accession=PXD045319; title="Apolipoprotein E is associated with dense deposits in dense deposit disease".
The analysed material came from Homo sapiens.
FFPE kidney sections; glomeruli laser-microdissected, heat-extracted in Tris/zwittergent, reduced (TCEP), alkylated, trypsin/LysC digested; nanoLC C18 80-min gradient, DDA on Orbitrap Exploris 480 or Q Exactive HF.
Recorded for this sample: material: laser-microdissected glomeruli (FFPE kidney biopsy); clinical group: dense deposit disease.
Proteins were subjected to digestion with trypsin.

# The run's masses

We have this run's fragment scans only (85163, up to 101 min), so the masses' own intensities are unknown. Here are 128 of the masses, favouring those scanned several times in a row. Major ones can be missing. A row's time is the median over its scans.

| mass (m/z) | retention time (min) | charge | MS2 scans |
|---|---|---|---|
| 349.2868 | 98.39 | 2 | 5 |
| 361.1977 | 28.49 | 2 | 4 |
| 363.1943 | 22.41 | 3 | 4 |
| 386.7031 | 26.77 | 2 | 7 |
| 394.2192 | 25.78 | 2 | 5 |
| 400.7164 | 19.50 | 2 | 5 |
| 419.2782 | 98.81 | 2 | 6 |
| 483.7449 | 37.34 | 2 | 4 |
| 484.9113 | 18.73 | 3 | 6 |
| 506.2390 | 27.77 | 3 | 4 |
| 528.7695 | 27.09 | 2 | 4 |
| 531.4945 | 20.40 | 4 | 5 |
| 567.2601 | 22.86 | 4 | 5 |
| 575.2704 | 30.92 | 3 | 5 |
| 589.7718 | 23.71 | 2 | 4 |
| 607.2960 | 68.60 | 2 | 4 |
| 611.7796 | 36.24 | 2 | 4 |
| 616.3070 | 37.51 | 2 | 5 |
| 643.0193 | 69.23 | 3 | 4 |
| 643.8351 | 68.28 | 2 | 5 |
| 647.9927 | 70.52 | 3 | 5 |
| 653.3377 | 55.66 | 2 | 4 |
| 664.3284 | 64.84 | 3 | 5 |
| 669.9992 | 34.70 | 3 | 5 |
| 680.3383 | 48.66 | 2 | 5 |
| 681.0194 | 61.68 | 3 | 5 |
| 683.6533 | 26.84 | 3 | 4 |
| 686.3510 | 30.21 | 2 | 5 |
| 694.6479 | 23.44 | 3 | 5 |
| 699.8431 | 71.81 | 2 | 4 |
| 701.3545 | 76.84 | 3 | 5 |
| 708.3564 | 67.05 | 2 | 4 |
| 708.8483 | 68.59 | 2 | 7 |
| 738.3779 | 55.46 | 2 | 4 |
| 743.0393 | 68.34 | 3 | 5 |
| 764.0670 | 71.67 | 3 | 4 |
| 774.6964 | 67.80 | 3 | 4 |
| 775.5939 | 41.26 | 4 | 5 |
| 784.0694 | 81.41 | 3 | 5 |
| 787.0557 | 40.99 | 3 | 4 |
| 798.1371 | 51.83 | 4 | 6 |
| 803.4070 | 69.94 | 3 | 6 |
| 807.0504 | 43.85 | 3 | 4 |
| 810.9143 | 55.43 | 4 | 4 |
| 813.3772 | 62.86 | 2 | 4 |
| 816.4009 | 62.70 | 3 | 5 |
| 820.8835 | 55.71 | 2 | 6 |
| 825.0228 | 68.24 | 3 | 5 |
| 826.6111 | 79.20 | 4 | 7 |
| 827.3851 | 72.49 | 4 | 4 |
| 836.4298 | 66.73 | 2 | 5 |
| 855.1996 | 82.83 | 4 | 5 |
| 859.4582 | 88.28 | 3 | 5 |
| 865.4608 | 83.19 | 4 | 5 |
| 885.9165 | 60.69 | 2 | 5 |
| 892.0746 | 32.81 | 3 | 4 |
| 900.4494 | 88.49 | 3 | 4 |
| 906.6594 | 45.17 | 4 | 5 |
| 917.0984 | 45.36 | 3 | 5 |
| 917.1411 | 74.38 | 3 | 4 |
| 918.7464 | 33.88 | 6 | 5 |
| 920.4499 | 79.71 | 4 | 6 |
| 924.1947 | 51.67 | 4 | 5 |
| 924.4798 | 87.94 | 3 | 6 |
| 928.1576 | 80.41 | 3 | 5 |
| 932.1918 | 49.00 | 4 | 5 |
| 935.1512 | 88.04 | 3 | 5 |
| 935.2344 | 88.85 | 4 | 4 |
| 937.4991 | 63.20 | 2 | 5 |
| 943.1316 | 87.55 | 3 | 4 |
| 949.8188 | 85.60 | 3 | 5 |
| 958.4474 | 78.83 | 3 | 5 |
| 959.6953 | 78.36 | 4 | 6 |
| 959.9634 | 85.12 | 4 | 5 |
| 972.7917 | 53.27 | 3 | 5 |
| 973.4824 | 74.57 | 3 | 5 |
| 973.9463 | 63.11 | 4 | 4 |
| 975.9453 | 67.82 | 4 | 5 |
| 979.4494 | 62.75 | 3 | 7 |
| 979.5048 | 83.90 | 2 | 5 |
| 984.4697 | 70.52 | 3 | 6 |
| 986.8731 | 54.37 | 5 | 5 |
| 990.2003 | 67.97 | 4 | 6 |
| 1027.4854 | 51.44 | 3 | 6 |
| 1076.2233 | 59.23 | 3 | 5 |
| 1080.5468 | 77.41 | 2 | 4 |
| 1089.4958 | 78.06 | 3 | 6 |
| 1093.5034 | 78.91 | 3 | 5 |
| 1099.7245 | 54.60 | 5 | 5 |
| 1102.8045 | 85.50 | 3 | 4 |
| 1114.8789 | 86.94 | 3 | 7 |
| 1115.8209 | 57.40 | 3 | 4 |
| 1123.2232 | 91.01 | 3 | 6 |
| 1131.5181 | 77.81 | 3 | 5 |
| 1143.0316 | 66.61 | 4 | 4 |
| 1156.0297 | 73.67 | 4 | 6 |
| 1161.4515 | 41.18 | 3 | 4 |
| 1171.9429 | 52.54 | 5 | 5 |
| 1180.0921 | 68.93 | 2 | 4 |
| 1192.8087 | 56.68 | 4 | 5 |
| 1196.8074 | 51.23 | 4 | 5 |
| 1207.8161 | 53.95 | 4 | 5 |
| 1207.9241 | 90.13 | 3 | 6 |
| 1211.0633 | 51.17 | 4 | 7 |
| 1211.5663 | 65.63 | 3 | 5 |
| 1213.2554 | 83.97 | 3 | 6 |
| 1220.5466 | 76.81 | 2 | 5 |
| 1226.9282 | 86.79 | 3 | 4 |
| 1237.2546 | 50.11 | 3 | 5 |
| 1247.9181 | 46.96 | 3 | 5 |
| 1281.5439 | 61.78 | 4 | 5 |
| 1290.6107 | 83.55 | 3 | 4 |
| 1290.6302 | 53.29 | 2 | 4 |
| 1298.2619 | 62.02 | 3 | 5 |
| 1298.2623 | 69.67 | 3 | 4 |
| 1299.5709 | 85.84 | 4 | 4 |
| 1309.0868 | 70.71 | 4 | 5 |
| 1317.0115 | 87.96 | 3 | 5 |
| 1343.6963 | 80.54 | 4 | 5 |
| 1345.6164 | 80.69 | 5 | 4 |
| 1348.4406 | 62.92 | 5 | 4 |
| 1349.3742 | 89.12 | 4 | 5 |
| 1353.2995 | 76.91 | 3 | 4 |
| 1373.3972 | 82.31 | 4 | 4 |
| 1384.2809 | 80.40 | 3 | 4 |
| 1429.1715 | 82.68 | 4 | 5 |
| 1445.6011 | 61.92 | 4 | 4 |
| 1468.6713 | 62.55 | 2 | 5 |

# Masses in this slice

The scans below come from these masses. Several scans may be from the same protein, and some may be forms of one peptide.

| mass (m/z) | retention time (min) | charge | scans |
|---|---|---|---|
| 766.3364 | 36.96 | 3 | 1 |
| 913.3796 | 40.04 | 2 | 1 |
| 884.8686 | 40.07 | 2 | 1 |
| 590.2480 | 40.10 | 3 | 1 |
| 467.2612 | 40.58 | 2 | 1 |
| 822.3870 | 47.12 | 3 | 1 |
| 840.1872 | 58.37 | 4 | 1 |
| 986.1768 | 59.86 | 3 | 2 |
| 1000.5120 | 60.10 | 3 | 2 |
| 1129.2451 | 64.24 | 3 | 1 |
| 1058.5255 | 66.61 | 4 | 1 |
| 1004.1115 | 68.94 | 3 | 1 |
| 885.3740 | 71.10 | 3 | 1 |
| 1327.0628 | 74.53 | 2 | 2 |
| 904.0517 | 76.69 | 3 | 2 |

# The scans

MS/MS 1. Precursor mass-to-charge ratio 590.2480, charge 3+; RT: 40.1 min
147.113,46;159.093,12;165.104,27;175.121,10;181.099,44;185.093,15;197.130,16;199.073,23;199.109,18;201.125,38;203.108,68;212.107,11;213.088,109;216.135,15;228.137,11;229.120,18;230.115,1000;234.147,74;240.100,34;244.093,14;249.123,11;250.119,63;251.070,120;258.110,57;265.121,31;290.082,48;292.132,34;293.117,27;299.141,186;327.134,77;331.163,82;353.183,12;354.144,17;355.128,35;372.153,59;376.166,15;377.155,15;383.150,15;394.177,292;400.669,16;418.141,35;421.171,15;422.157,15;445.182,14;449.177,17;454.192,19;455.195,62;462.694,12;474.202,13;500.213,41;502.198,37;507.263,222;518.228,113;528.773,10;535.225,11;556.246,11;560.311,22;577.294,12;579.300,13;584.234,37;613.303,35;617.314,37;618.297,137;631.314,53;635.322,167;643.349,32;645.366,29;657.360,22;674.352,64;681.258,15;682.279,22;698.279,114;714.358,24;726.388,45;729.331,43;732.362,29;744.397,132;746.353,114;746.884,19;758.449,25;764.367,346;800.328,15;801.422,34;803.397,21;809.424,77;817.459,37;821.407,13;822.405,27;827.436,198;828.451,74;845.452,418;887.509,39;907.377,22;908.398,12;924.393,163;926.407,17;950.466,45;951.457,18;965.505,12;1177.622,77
Fragment annotation: y1 at 147.113; y2-H2O at 216.135; y2 at 234.147; a2 at 299.141; b2 at 327.134; int(QEN-H2O) at 354.144; int(QEN) at 372.153; y3-H2O at 376.166; y3-NH3 at 377.155; y3 at 394.177; int(C[Carbamidomethyl]EQ) at 418.141; int(YQE) at 421.171; y7-NH3²⁺ at 454.192; b3 at 455.195; y7²⁺ at 462.694; y4 at 507.263; a4 at 556.246; b4 at 584.234; y5-H2O at 617.314; y5-NH3 at 618.297; y5 at 635.322; b5-NH3 at 681.258; b5 at 698.279; y6-H2O at 746.353; y6 at 764.367; y7-NH3 at 907.377; y7 at 924.393
Best hit: YYQENFC[Carbamidomethyl]EQIC[Carbamidomethyl]SK (99%)

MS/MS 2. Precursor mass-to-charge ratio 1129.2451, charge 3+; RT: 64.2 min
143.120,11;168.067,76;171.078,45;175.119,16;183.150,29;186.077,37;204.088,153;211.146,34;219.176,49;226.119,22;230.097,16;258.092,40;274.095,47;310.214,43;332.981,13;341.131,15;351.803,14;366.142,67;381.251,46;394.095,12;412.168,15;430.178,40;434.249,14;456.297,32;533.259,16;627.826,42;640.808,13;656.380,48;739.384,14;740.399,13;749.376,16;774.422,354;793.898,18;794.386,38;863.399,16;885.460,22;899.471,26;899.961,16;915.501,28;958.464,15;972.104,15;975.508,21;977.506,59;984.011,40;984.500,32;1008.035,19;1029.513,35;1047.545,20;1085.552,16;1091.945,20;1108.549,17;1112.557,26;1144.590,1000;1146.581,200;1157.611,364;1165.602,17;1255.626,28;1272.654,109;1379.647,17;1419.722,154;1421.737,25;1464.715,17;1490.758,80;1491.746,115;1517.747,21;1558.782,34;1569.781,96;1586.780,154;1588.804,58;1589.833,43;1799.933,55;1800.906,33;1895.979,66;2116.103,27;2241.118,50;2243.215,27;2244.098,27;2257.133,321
Fragment annotation: imm K(ac) at 143.120; int(PL-CO) at 183.150; int(PL) at 211.146; int(QP) at 226.119; int(PC[Carbamidomethyl]-CO) at 230.097; int(PC[Carbamidomethyl]) at 258.092; int(PLV) at 310.214; int(APLV) at 381.251; int(PC[Carbamidomethyl]TA) at 430.178; b4 at 456.297; b12²⁺ at 627.826; int(PLVAFQ) at 656.380; b14-H2O²⁺ at 749.376; y6 at 774.422; b15²⁺ at 793.898; b8 at 915.501; b19-NH3²⁺ at 975.508; y17-H2O²⁺ at 977.506; b19²⁺ at 984.011; y8-H2O at 1029.513; y8 at 1047.545; b21-H2O²⁺ at 1112.557; y9 at 1144.590; b11 at 1157.611; y10-NH3 at 1255.626; y10 at 1272.654; y11 at 1419.722; y12 at 1490.758; a15 at 1558.782; b15 at 1586.780; y13 at 1589.833; y15 at 1799.933; b18 at 1895.979
Best hit: SVLRPSQFGGQPC[Carbamidomethyl]TAPLVAFQPC[Carbamidomethyl]IPSK[Acetyl]LC[Carbamidomethyl]K (35%)

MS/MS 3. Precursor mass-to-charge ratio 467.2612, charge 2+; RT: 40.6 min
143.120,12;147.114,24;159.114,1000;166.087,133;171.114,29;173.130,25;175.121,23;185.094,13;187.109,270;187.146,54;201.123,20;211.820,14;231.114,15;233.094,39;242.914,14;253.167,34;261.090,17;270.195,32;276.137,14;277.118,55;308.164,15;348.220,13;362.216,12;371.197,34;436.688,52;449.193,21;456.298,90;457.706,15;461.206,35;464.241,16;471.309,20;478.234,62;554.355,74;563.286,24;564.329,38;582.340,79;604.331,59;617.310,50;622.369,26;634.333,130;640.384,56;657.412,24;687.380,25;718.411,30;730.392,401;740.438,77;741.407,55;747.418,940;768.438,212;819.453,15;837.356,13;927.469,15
Fragment annotation: a2 at 159.114; y1 at 166.087; int(PS) at 185.094; b2 at 187.109; int(LR) at 270.195; y2-H2O at 276.137; y2-NH3 at 277.118; b4 at 456.298; y4-NH3 at 461.206; y4 at 478.234; y5-NH3 at 617.310; b6-H2O at 622.369; y5 at 634.333; b6 at 640.384; y6-NH3 at 730.392; y6 at 747.418; b7 at 768.438
Best hit: SVLRPSQF (99%)

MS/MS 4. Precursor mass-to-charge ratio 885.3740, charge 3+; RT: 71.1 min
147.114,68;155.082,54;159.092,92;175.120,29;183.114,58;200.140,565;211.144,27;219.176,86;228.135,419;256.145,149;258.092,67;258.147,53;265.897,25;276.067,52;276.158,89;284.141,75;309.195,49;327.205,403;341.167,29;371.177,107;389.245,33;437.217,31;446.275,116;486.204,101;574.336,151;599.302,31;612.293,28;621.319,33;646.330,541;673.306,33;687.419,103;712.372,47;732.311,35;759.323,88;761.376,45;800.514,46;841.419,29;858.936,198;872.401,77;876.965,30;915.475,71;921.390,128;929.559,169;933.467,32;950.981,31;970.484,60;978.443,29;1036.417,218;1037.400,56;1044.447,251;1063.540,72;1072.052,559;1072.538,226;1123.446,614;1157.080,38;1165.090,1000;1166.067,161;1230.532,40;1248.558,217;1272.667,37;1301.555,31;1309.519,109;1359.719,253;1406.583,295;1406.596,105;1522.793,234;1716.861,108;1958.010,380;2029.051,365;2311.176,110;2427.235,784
Fragment annotation: y1 at 147.114; imm W at 159.092; b2 at 258.092; y2-H2O at 258.147; y2 at 276.158; int(GPW) at 341.167; b3 at 371.177; y3 at 389.245; b4 at 486.204; y5 at 646.330; int(PIN[Deamidated]C[Carbamidomethyl]LL) at 712.372; y12²⁺ at 732.311; b6 at 759.323; b7 at 872.401; y7 at 921.390; y8 at 1036.417; b9 at 1044.447; y9 at 1123.446; b11-H2O at 1230.532; b11 at 1248.558; y10 at 1309.519; y11 at 1406.583
Best hit: C[Carbamidomethyl]PIN[Deamidated]C[Carbamidomethyl]LLGDFGPWSDC[Carbamidomethyl]DPC[Carbamidomethyl]IEK (99%)

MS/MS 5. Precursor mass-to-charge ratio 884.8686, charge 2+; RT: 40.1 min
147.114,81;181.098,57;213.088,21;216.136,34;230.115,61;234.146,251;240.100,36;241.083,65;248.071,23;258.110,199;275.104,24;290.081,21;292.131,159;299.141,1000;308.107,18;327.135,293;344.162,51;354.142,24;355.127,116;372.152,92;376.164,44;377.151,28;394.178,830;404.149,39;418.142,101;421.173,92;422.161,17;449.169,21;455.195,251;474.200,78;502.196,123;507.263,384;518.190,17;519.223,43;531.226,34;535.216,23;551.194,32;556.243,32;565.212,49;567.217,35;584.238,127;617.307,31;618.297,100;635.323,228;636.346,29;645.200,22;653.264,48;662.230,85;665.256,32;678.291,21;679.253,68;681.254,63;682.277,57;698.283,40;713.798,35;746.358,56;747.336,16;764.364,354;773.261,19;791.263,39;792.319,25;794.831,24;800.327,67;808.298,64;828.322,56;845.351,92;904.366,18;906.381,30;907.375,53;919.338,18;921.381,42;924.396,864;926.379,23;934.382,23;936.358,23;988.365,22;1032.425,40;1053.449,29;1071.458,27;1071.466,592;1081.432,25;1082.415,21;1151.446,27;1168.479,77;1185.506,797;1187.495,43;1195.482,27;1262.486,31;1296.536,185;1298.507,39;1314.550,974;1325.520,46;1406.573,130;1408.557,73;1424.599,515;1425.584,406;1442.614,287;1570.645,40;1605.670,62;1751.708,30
The same neutral mass as scan 1, in a different charge state and at about the same time. Recurring here: scan 1's b5, y1, y2, y3, y4, y5, y6 and y7.
Fragment annotation: y1 at 147.114; y2-H2O at 216.136; int(QE-CO) at 230.115; y2 at 234.146; int(QE-H2O) at 240.100; int(C[Carbamidomethyl]S) at 248.071; int(QE) at 258.110; int(C[Carbamidomethyl]E) at 290.081; int(YQ) at 292.131; a2 at 299.141; int(FC[Carbamidomethyl]) at 308.107; b2 at 327.135; int(QEN-H2O) at 354.142; int(QEN) at 372.152; y3-H2O at 376.164; y3-NH3 at 377.151; y3 at 394.178; int(C[Carbamidomethyl]EQ) at 418.142; int(YQE) at 421.173; b3 at 455.195; y4 at 507.263; int(QENF) at 519.223; int(C[Carbamidomethyl]EQI) at 531.226; int(YQEN) at 535.216; int(ENFC[Carbamidomethyl]) at 551.194; a4 at 556.243; int(FC[Carbamidomethyl]EQ) at 565.212; b4-NH3 at 567.217; b4 at 584.238; y5-H2O at 617.307; y5-NH3 at 618.297; y5 at 635.323; b5-NH3 at 681.254; b5 at 698.283; y6-H2O at 746.358; y6-NH3 at 747.336; y6 at 764.364; y12-NH3²⁺ at 794.831; b6-NH3 at 828.322; b6 at 845.351; y7-H2O at 906.381; y7-NH3 at 907.375; y7 at 924.396; b7-NH3 at 988.365; y8-H2O at 1053.449; y8 at 1071.458; y9-NH3 at 1168.479; y9 at 1185.506; b9 at 1262.486; y10-H2O at 1296.536; y10 at 1314.550; y11-H2O at 1424.599; y11-NH3 at 1425.584; y11 at 1442.614; y12 at 1605.670
Best hit: YYQENFC[Carbamidomethyl]EQIC[Carbamidomethyl]SK (99%)

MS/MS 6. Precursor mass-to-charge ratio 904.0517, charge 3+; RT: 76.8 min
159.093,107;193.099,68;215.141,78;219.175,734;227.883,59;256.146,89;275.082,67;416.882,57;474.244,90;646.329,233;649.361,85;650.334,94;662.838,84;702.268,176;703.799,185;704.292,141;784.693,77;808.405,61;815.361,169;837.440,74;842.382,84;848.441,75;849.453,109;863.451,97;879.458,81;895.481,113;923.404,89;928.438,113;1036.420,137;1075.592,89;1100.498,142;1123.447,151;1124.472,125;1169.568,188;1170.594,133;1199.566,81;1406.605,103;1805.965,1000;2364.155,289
Fragment annotation: imm W at 159.093; y5 at 646.329; b5 at 702.268; y11²⁺ at 703.799; b6 at 815.361; b7 at 928.438; y8 at 1036.420; b9 at 1100.498; y9 at 1123.447; y11 at 1406.605
Best hit: [Carbamidomethyl]-C[Carbamidomethyl]PINC[Carbamidomethyl]LLGDFGPWSDC[Carbamidomethyl]DPC[Carbamidomethyl]IEK (35%)

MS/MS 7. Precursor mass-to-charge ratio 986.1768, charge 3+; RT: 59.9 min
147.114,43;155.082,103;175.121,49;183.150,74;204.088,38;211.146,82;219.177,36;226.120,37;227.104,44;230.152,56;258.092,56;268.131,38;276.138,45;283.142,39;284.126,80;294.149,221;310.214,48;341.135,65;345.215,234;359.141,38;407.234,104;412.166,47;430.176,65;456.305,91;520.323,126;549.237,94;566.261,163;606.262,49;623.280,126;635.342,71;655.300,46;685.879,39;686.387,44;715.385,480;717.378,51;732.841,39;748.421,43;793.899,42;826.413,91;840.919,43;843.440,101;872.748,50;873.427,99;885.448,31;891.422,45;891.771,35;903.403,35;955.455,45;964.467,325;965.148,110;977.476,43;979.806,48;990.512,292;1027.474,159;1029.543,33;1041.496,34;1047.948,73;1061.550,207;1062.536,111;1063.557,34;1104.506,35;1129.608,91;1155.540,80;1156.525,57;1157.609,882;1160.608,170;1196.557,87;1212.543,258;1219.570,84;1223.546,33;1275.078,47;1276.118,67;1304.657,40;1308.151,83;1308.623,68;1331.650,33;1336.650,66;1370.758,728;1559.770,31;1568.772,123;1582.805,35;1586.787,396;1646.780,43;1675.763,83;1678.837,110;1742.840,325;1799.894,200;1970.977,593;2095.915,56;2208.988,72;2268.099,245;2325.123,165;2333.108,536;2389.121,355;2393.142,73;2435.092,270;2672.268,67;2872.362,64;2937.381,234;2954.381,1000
Fragment annotation: y1 at 147.114; int(GQP) at 283.142; int(PLV) at 310.214; int(PC[Carbamidomethyl]T) at 359.141; int(PC[Carbamidomethyl]TA) at 430.176; y12²⁺ at 685.879; y12²⁺ isotope at 686.387; y6 at 715.385; b15²⁺ at 793.899; y7-NH3 at 826.413; y7 at 843.440; y8 at 990.512; b10 at 1029.543; y9 at 1061.550; b11 at 1157.609; y10 at 1160.608; b24-H2O²⁺ at 1304.657; y12 at 1370.758; b15-H2O at 1568.772; b15 at 1586.787; y16 at 1799.894
Best hit: SVLRPSQFGGQPC[Carbamidomethyl]TAPLVAFQPC[Propionamide]IPSK (30%)

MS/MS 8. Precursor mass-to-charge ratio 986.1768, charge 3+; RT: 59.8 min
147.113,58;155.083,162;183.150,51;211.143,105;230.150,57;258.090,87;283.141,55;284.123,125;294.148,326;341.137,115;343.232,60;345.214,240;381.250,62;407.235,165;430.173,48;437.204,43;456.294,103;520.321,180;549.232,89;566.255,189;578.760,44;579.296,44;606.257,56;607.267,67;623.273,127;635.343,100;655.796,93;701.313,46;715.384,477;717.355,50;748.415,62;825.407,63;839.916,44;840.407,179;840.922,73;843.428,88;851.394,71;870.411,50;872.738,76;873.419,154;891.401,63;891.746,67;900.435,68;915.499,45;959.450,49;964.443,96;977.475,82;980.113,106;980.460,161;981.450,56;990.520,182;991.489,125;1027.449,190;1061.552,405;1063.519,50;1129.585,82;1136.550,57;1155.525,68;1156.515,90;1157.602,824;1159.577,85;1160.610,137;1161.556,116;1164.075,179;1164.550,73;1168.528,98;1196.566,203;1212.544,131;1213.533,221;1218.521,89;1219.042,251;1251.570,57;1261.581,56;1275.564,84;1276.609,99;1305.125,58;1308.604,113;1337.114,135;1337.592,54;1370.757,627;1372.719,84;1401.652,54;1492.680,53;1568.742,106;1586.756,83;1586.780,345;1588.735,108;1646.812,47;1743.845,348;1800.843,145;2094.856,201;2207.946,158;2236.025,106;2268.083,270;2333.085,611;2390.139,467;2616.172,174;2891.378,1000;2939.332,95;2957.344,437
Fragment annotation: y1 at 147.113; int(GQP) at 283.141; int(APLV) at 381.250; int(PC[Carbamidomethyl]TA) at 430.173; b4 at 456.294; b11²⁺ at 579.296; y6 at 715.384; y7 at 843.428; b8 at 915.499; y8 at 990.520; y9 at 1061.552; b11 at 1157.602; y10 at 1160.610; y12 at 1370.757; b15-H2O at 1568.742; b15 at 1586.780
Best hit: SVLRPSQFGGQPC[Carbamidomethyl]TAPLVAFQPC[Propionamide]IPSK (35%)

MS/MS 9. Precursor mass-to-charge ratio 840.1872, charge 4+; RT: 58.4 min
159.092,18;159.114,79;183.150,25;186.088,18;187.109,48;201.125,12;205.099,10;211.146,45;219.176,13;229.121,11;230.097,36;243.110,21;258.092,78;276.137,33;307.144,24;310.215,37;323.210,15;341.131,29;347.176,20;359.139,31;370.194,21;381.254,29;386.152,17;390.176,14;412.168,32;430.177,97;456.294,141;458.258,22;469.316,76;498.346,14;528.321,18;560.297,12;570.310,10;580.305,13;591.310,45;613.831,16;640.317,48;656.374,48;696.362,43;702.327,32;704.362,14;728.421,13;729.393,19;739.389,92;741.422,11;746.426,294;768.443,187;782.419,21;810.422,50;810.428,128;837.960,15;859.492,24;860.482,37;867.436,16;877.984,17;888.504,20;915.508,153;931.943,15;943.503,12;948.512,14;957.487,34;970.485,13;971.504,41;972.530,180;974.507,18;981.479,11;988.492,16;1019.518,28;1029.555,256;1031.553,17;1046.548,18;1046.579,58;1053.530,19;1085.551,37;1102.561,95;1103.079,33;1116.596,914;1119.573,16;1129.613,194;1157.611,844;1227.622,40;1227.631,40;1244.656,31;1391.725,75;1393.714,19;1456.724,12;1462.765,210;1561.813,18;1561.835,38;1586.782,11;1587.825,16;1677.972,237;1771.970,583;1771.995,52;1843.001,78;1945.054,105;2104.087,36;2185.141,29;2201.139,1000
Against scan 3, the neutral mass is about 2424.21 Da heavier. Recurring here: that scan's b2, b4 and b7.
Fragment annotation: a2 at 159.114; int(PL-CO) at 183.150; int(GQ) at 186.088; b2 at 187.109; int(FG) at 205.099; int(PL) at 211.146; int(PC[Carbamidomethyl]-CO) at 230.097; int(GGQ) at 243.110; int(PC[Carbamidomethyl]) at 258.092; int(QF) at 276.137; y2 at 307.144; int(PLV) at 310.215; int(PC[Carbamidomethyl]T-H2O) at 341.131; int(AFQ) at 347.176; int(PC[Carbamidomethyl]T) at 359.139; int(APLV) at 381.254; int(QPC[Carbamidomethyl]) at 386.152; int(QFGG) at 390.176; int(PC[Carbamidomethyl]TA) at 430.177; b4 at 456.294; b8²⁺ at 458.258; int(PLVAF) at 528.321; b11-H2O²⁺ at 570.310; y10-H2O²⁺ at 613.831; int(PC[Carbamidomethyl]TAPL) at 640.317; y11²⁺ at 696.362; y6-H2O at 728.421; y6-NH3 at 729.393; y6 at 746.426; b7 at 768.443; y14²⁺ at 837.960; b8 at 915.508; b9 at 972.530; b10 at 1029.555; y9 at 1116.596; a11 at 1129.613; b11 at 1157.611; y10-NH3 at 1227.622; y10 at 1244.656; y11 at 1391.725; y12 at 1462.765; y13 at 1561.813; b15 at 1586.782; y15 at 1771.970; y16 at 1843.001; y18 at 2104.087; y19 at 2201.139
Best hit: SVLRPSQFGGQPC[Carbamidomethyl]TAPLVAFQPC[Carbamidomethyl]IPSK[Methyl]LC[Carbamidomethyl]K (85%)

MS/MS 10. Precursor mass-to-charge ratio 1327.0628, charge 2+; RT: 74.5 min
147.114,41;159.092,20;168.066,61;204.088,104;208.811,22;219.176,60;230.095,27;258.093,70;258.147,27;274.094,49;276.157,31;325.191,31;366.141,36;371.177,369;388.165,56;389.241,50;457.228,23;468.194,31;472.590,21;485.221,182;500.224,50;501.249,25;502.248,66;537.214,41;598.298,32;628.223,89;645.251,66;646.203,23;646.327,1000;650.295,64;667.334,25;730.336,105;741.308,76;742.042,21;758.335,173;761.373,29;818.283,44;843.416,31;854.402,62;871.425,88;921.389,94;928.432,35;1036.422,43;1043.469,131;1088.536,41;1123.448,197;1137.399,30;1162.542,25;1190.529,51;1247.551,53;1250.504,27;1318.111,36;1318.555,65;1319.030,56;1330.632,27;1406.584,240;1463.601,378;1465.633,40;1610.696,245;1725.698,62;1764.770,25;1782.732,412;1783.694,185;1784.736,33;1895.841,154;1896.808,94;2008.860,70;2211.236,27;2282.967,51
Compared with scan 4, the neutral mass is about 0.99 Da lighter. Shared peaks include scan 4's y1, y2, y3, y5, y7, y8, y9 and y11. Shifted by that mass: that scan's b4 to 485.221, b6 to 758.335, b7 to 871.425, b9 to 1043.469, b11 to 1247.551.
Fragment annotation: y1 at 147.114; imm W at 159.092; a2 at 230.095; b2 at 258.093; y2-H2O at 258.147; y2 at 276.157; int(PIN) at 325.191; b3 at 371.177; int(INC[Carbamidomethyl]) at 388.165; y3 at 389.241; a4 at 457.228; b4-NH3 at 468.194; b4 at 485.221; int(INC[Carbamidomethyl]L) at 501.249; b5-NH3 at 628.223; b5 at 645.251; y5 at 646.327; b6-NH3 at 741.308; b6 at 758.335; b7-NH3 at 854.402; b7 at 871.425; y7 at 921.389; b8 at 928.432; y8 at 1036.422; b9 at 1043.469; y9 at 1123.448; a10 at 1162.542; b10 at 1190.529; b11 at 1247.551; prec-NH3²⁺ at 1318.555; y11 at 1406.584; y12 at 1463.601; y14 at 1725.698; y15 at 1782.732; y19 at 2282.967
Best hit: C[Carbamidomethyl]PINC[Carbamidomethyl]LLGDFGPWSDC[Carbamidomethyl]DPC[Carbamidomethyl]IEK (99%)

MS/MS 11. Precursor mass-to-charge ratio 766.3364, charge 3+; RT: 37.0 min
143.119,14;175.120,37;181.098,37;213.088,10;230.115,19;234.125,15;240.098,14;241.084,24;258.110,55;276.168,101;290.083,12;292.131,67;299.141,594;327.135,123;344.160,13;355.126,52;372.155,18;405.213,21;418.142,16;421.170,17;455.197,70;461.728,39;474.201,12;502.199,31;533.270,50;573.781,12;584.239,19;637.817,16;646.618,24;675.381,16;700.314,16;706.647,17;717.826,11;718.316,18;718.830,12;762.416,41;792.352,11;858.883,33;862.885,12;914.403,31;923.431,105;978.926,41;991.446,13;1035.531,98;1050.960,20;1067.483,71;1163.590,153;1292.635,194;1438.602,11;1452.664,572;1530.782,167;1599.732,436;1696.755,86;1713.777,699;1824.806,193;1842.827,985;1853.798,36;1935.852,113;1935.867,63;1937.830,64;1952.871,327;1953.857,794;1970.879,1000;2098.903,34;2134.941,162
Against scan 5, this peptide measures about 528.26 Da heavier. Shared peaks include scan 5's b2, b3 and b4. Shifted by that mass: scan 5's y1 to 675.381 (y5 here), y2 to 762.416 (y6 here), y4 to 1035.531 (y8 here), y5 to 1163.590 (y9 here), y6 to 1292.635 (y10 here).
Fragment annotation: y1 at 175.120; int(QE-CO) at 230.115; int(QE-H2O) at 240.098; int(QE) at 258.110; y2 at 276.168; int(C[Carbamidomethyl]E) at 290.083; int(YQ) at 292.131; a2 at 299.141; b2 at 327.135; int(QEN) at 372.155; y3 at 405.213; int(C[Carbamidomethyl]EQ) at 418.142; b3 at 455.197; y7²⁺ at 461.728; y4 at 533.270; y9-NH3²⁺ at 573.781; b4 at 584.239; y10-H2O²⁺ at 637.817; y5 at 675.381; y11-H2O²⁺ at 717.826; y11-NH3²⁺ at 718.316; y6 at 762.416; y8 at 1035.531; y16²⁺ at 1067.483; y9 at 1163.590; y10 at 1292.635; y11 at 1452.664; y12 at 1599.732; y13-NH3 at 1696.755; y13 at 1713.777; y14-H2O at 1824.806; y14 at 1842.827; y15-H2O at 1952.871; y15-NH3 at 1953.857; y15 at 1970.879
Best hit: YYQENFC[Carbamidomethyl]EQIC[Carbamidomethyl]SK[Methyl]QETR (90%)

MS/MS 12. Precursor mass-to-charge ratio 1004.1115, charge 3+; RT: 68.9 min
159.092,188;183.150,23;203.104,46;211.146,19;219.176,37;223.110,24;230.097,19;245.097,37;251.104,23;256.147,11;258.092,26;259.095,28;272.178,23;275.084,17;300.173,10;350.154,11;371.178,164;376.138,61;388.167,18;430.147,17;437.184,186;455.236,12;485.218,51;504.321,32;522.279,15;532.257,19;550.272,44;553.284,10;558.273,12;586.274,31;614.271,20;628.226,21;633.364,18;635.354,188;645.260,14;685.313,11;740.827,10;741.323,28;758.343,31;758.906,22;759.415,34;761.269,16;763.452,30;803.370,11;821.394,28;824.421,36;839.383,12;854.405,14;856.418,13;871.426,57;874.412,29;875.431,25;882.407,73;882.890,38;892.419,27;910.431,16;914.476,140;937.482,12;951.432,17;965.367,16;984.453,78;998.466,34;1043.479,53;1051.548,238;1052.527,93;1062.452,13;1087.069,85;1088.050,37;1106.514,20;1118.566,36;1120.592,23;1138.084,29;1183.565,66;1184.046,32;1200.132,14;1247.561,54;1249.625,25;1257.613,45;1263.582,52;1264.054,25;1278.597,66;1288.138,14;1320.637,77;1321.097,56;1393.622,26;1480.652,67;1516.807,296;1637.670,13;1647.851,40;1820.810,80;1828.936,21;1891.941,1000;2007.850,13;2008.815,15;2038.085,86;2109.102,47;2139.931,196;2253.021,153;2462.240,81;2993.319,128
Relative to scan 10, this peptide measures about 357.20 Da heavier. Shared peaks include scan 10's b2, b3, b4, b5, b6, b7, b9 and b11. Moved by the same mass: that scan's y1 to 504.321 (y4 here), y2 to 633.364 (y5 here), y7 to 1278.597 (y10 here), y8 to 1393.622 (y11 here), y9 to 1480.652 (y12 here).
Fragment annotation: imm W at 159.092; a2 at 230.097; b2 at 258.092; b3 at 371.178; int(INC[Carbamidomethyl]) at 388.167; b4 at 485.218; y4 at 504.321; b5-NH3 at 628.226; y5 at 633.364; b5 at 645.260; y12²⁺ at 740.827; b6-NH3 at 741.323; b6 at 758.343; int(PWSDC[Carbamidomethyl]D) at 761.269; b7-NH3 at 854.405; b7 at 871.426; y14²⁺ at 882.407; b8-H2O at 910.431; y16²⁺ at 984.453; prec-NH3³⁺ at 998.466; b9 at 1043.479; y9 at 1118.566; y20²⁺ at 1183.565; b11 at 1247.561; y21²⁺ at 1263.582; y10 at 1278.597; y11 at 1393.622; y12 at 1480.652; y15 at 1820.810; b17 at 2007.850; y18 at 2139.931; y19 at 2253.021
Best hit: C[Carbamidomethyl]PINC[Carbamidomethyl]LLGDFGPWSDC[Carbamidomethyl]DPC[Carbamidomethyl]IEK[Methyl]QSK (80%); alternatively C[Carbamidomethyl]PINC[Carbamidomethyl]LLGDFGPWSDC[Carbamidomethyl]DPC[Carbamidomethyl]IEKQSK[Methyl] (5%)
These differ only in where the modification sits.

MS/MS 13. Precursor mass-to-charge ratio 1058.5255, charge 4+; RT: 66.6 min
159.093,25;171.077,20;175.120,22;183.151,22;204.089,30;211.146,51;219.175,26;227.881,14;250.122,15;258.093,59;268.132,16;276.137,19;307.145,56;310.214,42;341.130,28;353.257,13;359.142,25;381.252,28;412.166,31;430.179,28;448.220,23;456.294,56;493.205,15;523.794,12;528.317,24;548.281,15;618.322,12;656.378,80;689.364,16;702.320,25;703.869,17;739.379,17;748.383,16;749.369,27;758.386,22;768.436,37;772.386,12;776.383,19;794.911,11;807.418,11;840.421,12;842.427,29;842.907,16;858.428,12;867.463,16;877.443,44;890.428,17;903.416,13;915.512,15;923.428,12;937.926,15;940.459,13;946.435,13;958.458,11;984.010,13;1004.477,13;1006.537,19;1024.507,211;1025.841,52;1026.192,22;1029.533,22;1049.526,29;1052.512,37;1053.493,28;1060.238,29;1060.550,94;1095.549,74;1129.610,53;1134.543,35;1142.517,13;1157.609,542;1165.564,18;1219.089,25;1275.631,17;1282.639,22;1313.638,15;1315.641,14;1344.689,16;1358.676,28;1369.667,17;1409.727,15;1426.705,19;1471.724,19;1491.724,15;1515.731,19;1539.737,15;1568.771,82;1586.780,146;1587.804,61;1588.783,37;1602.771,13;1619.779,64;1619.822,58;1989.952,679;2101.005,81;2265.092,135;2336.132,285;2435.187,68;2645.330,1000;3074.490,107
Fragment annotation: int(PL-CO) at 183.151; int(PL) at 211.146; int(PC[Carbamidomethyl]) at 258.093; int(QF) at 276.137; y2 at 307.145; int(PLV) at 310.214; int(PC[Carbamidomethyl]T-H2O) at 341.130; int(PC[Carbamidomethyl]T) at 359.142; int(APLV) at 381.252; int(PC[Carbamidomethyl]TA) at 430.179; b4 at 456.294; y4 at 493.205; int(PLVAF) at 528.317; int(PLVAFQ) at 656.378; b14-H2O²⁺ at 749.369; b14²⁺ at 758.386; b7 at 768.436; b16²⁺ at 842.427; y14-NH3²⁺ at 858.428; b8 at 915.512; y15-H2O²⁺ at 937.926; b19²⁺ at 984.010; b10 at 1029.533; a11 at 1129.610; b11 at 1157.609; y23²⁺ at 1358.676; b14 at 1515.731; b15-H2O at 1568.771; b15 at 1586.780; y13-NH3 at 1602.771; y13 at 1619.779; y16 at 1989.952; y17-NH3 at 2101.005; y18 at 2265.092; y19 at 2336.132; y20 at 2435.187; y22 at 2645.330; y26 at 3074.490
Best hit: SVLRPSQFGGQPC[Carbamidomethyl]TAPLVAFQPC[Carbamidomethyl]IPSK[Acetyl]LC[Carbamidomethyl]KIEEADC[Carbamidomethyl]K (20%); alternatively SVLRPSQFGGQPC[Carbamidomethyl]TAPLVAFQPC[Carbamidomethyl]IPSKLC[Carbamidomethyl]K[Acetyl]IEEADC[Carbamidomethyl]K (15%)
These differ only in where the modification sits.

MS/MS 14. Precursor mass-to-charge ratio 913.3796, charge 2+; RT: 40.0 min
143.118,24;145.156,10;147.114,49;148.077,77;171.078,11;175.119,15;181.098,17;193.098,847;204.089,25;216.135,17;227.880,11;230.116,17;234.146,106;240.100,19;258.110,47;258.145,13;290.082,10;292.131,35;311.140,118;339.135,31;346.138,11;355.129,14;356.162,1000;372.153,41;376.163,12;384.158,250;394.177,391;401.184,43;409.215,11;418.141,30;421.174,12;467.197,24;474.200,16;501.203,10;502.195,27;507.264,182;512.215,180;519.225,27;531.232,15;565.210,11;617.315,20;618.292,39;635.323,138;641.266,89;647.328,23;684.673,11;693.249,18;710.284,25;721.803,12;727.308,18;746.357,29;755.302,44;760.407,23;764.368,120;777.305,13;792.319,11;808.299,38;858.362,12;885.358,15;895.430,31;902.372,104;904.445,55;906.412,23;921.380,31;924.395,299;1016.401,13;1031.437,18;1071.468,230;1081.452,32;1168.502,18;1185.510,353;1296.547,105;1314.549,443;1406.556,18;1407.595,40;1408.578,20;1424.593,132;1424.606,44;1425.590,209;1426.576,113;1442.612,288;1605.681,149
Relative to scan 5, the neutral mass is about 57.02 Da heavier. The peaks in common include that scan's y5, y6, y7, y8, y9, y10, y11 and y12. Moved by the same mass: that scan's b2 to 384.158, b3 to 512.215, b4 to 641.266, b5 to 755.302, b6 to 902.372.
Fragment annotation: y1 at 147.114; a1 at 193.098; y2-H2O at 216.135; int(QE-CO) at 230.116; y2 at 234.146; int(QE-H2O) at 240.100; int(QE) at 258.110; int(C[Carbamidomethyl]E) at 290.082; int(YQ) at 292.131; a2 at 356.162; int(QEN) at 372.153; y3-H2O at 376.163; b2 at 384.158; y3 at 394.177; int(C[Carbamidomethyl]EQ) at 418.141; int(YQE) at 421.174; y4 at 507.264; b3 at 512.215; int(QENF) at 519.225; int(FC[Carbamidomethyl]EQ) at 565.210; y5-H2O at 617.315; y5-NH3 at 618.292; y5 at 635.323; b4 at 641.266; y11²⁺ at 721.803; a5 at 727.308; y6-H2O at 746.357; b5 at 755.302; y6 at 764.368; b6-NH3 at 885.358; b6 at 902.372; y7 at 924.395; y8 at 1071.468; y9 at 1185.510; y10-H2O at 1296.547; y10 at 1314.549; y11-H2O at 1424.593; y11-NH3 at 1425.590; y11 at 1442.612; y12 at 1605.681
Best hit: [Carbamidomethyl]-YYQENFC[Carbamidomethyl]EQIC[Carbamidomethyl]SK (80%)

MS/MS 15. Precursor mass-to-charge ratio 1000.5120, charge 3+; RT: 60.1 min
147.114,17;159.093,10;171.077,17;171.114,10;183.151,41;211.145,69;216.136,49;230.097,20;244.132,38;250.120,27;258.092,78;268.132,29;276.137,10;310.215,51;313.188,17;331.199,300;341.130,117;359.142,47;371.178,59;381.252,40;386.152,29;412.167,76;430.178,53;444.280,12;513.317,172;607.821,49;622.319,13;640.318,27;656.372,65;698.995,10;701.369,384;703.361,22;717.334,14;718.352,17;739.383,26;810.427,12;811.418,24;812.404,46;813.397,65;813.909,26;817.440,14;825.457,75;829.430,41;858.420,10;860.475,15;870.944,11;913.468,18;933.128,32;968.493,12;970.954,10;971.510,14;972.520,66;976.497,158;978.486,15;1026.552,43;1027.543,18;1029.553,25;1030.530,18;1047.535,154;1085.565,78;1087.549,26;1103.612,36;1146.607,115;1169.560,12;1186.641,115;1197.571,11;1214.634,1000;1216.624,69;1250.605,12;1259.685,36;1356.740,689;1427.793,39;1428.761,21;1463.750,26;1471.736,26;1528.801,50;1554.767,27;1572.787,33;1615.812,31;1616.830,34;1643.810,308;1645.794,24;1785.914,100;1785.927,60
Fragment annotation: y1 at 147.114; int(VA) at 171.114; int(PL-CO) at 183.151; int(PL) at 211.145; a2 at 216.136; int(PC[Carbamidomethyl]-CO) at 230.097; b2 at 244.132; int(PC[Carbamidomethyl]) at 258.092; int(QF) at 276.137; int(PLV) at 310.215; y3-H2O at 313.188; y3 at 331.199; int(PC[Carbamidomethyl]T-H2O) at 341.130; int(PC[Carbamidomethyl]T) at 359.142; int(PC[Carbamidomethyl]I) at 371.178; int(APLV) at 381.252; int(QPC[Carbamidomethyl]) at 386.152; int(PC[Carbamidomethyl]TA) at 430.178; y4 at 444.280; b4 at 513.317; b11²⁺ at 607.821; int(PC[Carbamidomethyl]TAPL) at 640.318; y6 at 701.369; y7-H2O at 811.418; y7-NH3 at 812.404; b15-H2O²⁺ at 813.397; b7 at 825.457; y7 at 829.430; b16²⁺ at 870.944; b18-NH3²⁺ at 968.493; b8 at 972.520; y8 at 976.497; b9 at 1029.553; y9 at 1047.535; y10 at 1146.607; a11 at 1186.641; b11 at 1214.634; y11 at 1259.685; y12 at 1356.740; y13 at 1427.793; b13 at 1471.736; b14-H2O at 1554.767; b14 at 1572.787; a15 at 1615.812; b15 at 1643.810; y16 at 1785.914
Best hit: [Carbamidomethyl]-SVLRPSQFGGQPC[Carbamidomethyl]TAPLVAFQPC[Carbamidomethyl]IPSK (65%)

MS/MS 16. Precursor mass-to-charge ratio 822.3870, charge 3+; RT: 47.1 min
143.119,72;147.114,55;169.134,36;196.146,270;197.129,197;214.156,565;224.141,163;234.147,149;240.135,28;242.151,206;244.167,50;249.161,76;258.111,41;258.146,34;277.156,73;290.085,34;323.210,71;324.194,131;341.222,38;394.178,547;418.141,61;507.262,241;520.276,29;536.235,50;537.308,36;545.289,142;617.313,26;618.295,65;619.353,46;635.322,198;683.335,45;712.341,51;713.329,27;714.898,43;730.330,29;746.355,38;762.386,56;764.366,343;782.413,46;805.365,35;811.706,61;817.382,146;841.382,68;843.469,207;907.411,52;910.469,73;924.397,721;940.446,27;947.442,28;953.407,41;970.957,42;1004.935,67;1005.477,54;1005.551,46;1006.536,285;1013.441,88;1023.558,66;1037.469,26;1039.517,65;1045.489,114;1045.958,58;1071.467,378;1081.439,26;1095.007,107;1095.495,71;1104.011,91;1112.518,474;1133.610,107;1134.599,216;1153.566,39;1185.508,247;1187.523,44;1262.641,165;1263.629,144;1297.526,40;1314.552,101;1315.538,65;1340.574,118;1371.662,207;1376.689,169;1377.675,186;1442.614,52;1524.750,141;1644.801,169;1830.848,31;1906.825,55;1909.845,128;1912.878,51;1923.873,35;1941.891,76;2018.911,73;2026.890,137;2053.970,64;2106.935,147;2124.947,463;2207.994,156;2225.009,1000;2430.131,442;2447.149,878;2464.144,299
Fragment annotation: none
Best hit: no peptide assigned

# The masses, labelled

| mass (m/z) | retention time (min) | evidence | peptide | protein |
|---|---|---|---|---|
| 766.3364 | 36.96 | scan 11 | YYQENFC[Carbamidomethyl]EQIC[Carbamidomethyl]SK[Methyl]QETR | C6 |
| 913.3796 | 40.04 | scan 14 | [Carbamidomethyl]-YYQENFC[Carbamidomethyl]EQIC[Carbamidomethyl]SK (uncertain) | C6, if the peptide is right |
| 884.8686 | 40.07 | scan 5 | YYQENFC[Carbamidomethyl]EQIC[Carbamidomethyl]SK | C6 |
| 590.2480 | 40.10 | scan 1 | YYQENFC[Carbamidomethyl]EQIC[Carbamidomethyl]SK | C6 |
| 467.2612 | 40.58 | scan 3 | SVLRPSQF | C6 |
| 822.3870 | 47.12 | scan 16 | unknown | - |
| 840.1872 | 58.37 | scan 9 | SVLRPSQFGGQPC[Carbamidomethyl]TAPLVAFQPC[Carbamidomethyl]IPSK[Methyl]LC[Carbamidomethyl]K | C6 |
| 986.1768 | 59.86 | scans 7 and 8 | SVLRPSQFGGQPC[Carbamidomethyl]TAPLVAFQPC[Propionamide]IPSK (only a guess) | C6, if the peptide is right |
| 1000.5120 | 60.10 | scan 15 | [Carbamidomethyl]-SVLRPSQFGGQPC[Carbamidomethyl]TAPLVAFQPC[Carbamidomethyl]IPSK (uncertain) | C6, if the peptide is right |
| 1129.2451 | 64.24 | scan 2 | SVLRPSQFGGQPC[Carbamidomethyl]TAPLVAFQPC[Carbamidomethyl]IPSK[Acetyl]LC[Carbamidomethyl]K (only a guess) | C6, if the peptide is right |
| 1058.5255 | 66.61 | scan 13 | SVLRPSQFGGQPC[Carbamidomethyl]TAPLVAFQPC[Carbamidomethyl]IPSK[Acetyl]LC[Carbamidomethyl]KIEEADC[Carbamidomethyl]K (only a guess) | C6, if the peptide is right |
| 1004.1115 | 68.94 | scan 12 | C[Carbamidomethyl]PINC[Carbamidomethyl]LLGDFGPWSDC[Carbamidomethyl]DPC[Carbamidomethyl]IEK[Methyl]QSK (site uncertain) | C6 |
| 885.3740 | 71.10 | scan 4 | C[Carbamidomethyl]PIN[Deamidated]C[Carbamidomethyl]LLGDFGPWSDC[Carbamidomethyl]DPC[Carbamidomethyl]IEK | C6 |
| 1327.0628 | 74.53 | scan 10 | C[Carbamidomethyl]PINC[Carbamidomethyl]LLGDFGPWSDC[Carbamidomethyl]DPC[Carbamidomethyl]IEK | C6 |
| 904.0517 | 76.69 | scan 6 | [Carbamidomethyl]-C[Carbamidomethyl]PINC[Carbamidomethyl]LLGDFGPWSDC[Carbamidomethyl]DPC[Carbamidomethyl]IEK (only a guess) | C6, if the peptide is right |

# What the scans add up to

- Scans 1, 3, 4, 5, 9, 10, 11 and 12: 6 peptides of Complement component C6 (C6, P13671). These scans cover residues 55-71, 78-102 and 105-134 of its 934 residues. Scans 2, 6, 7, 8, 13, 14 and 15 may belong here too.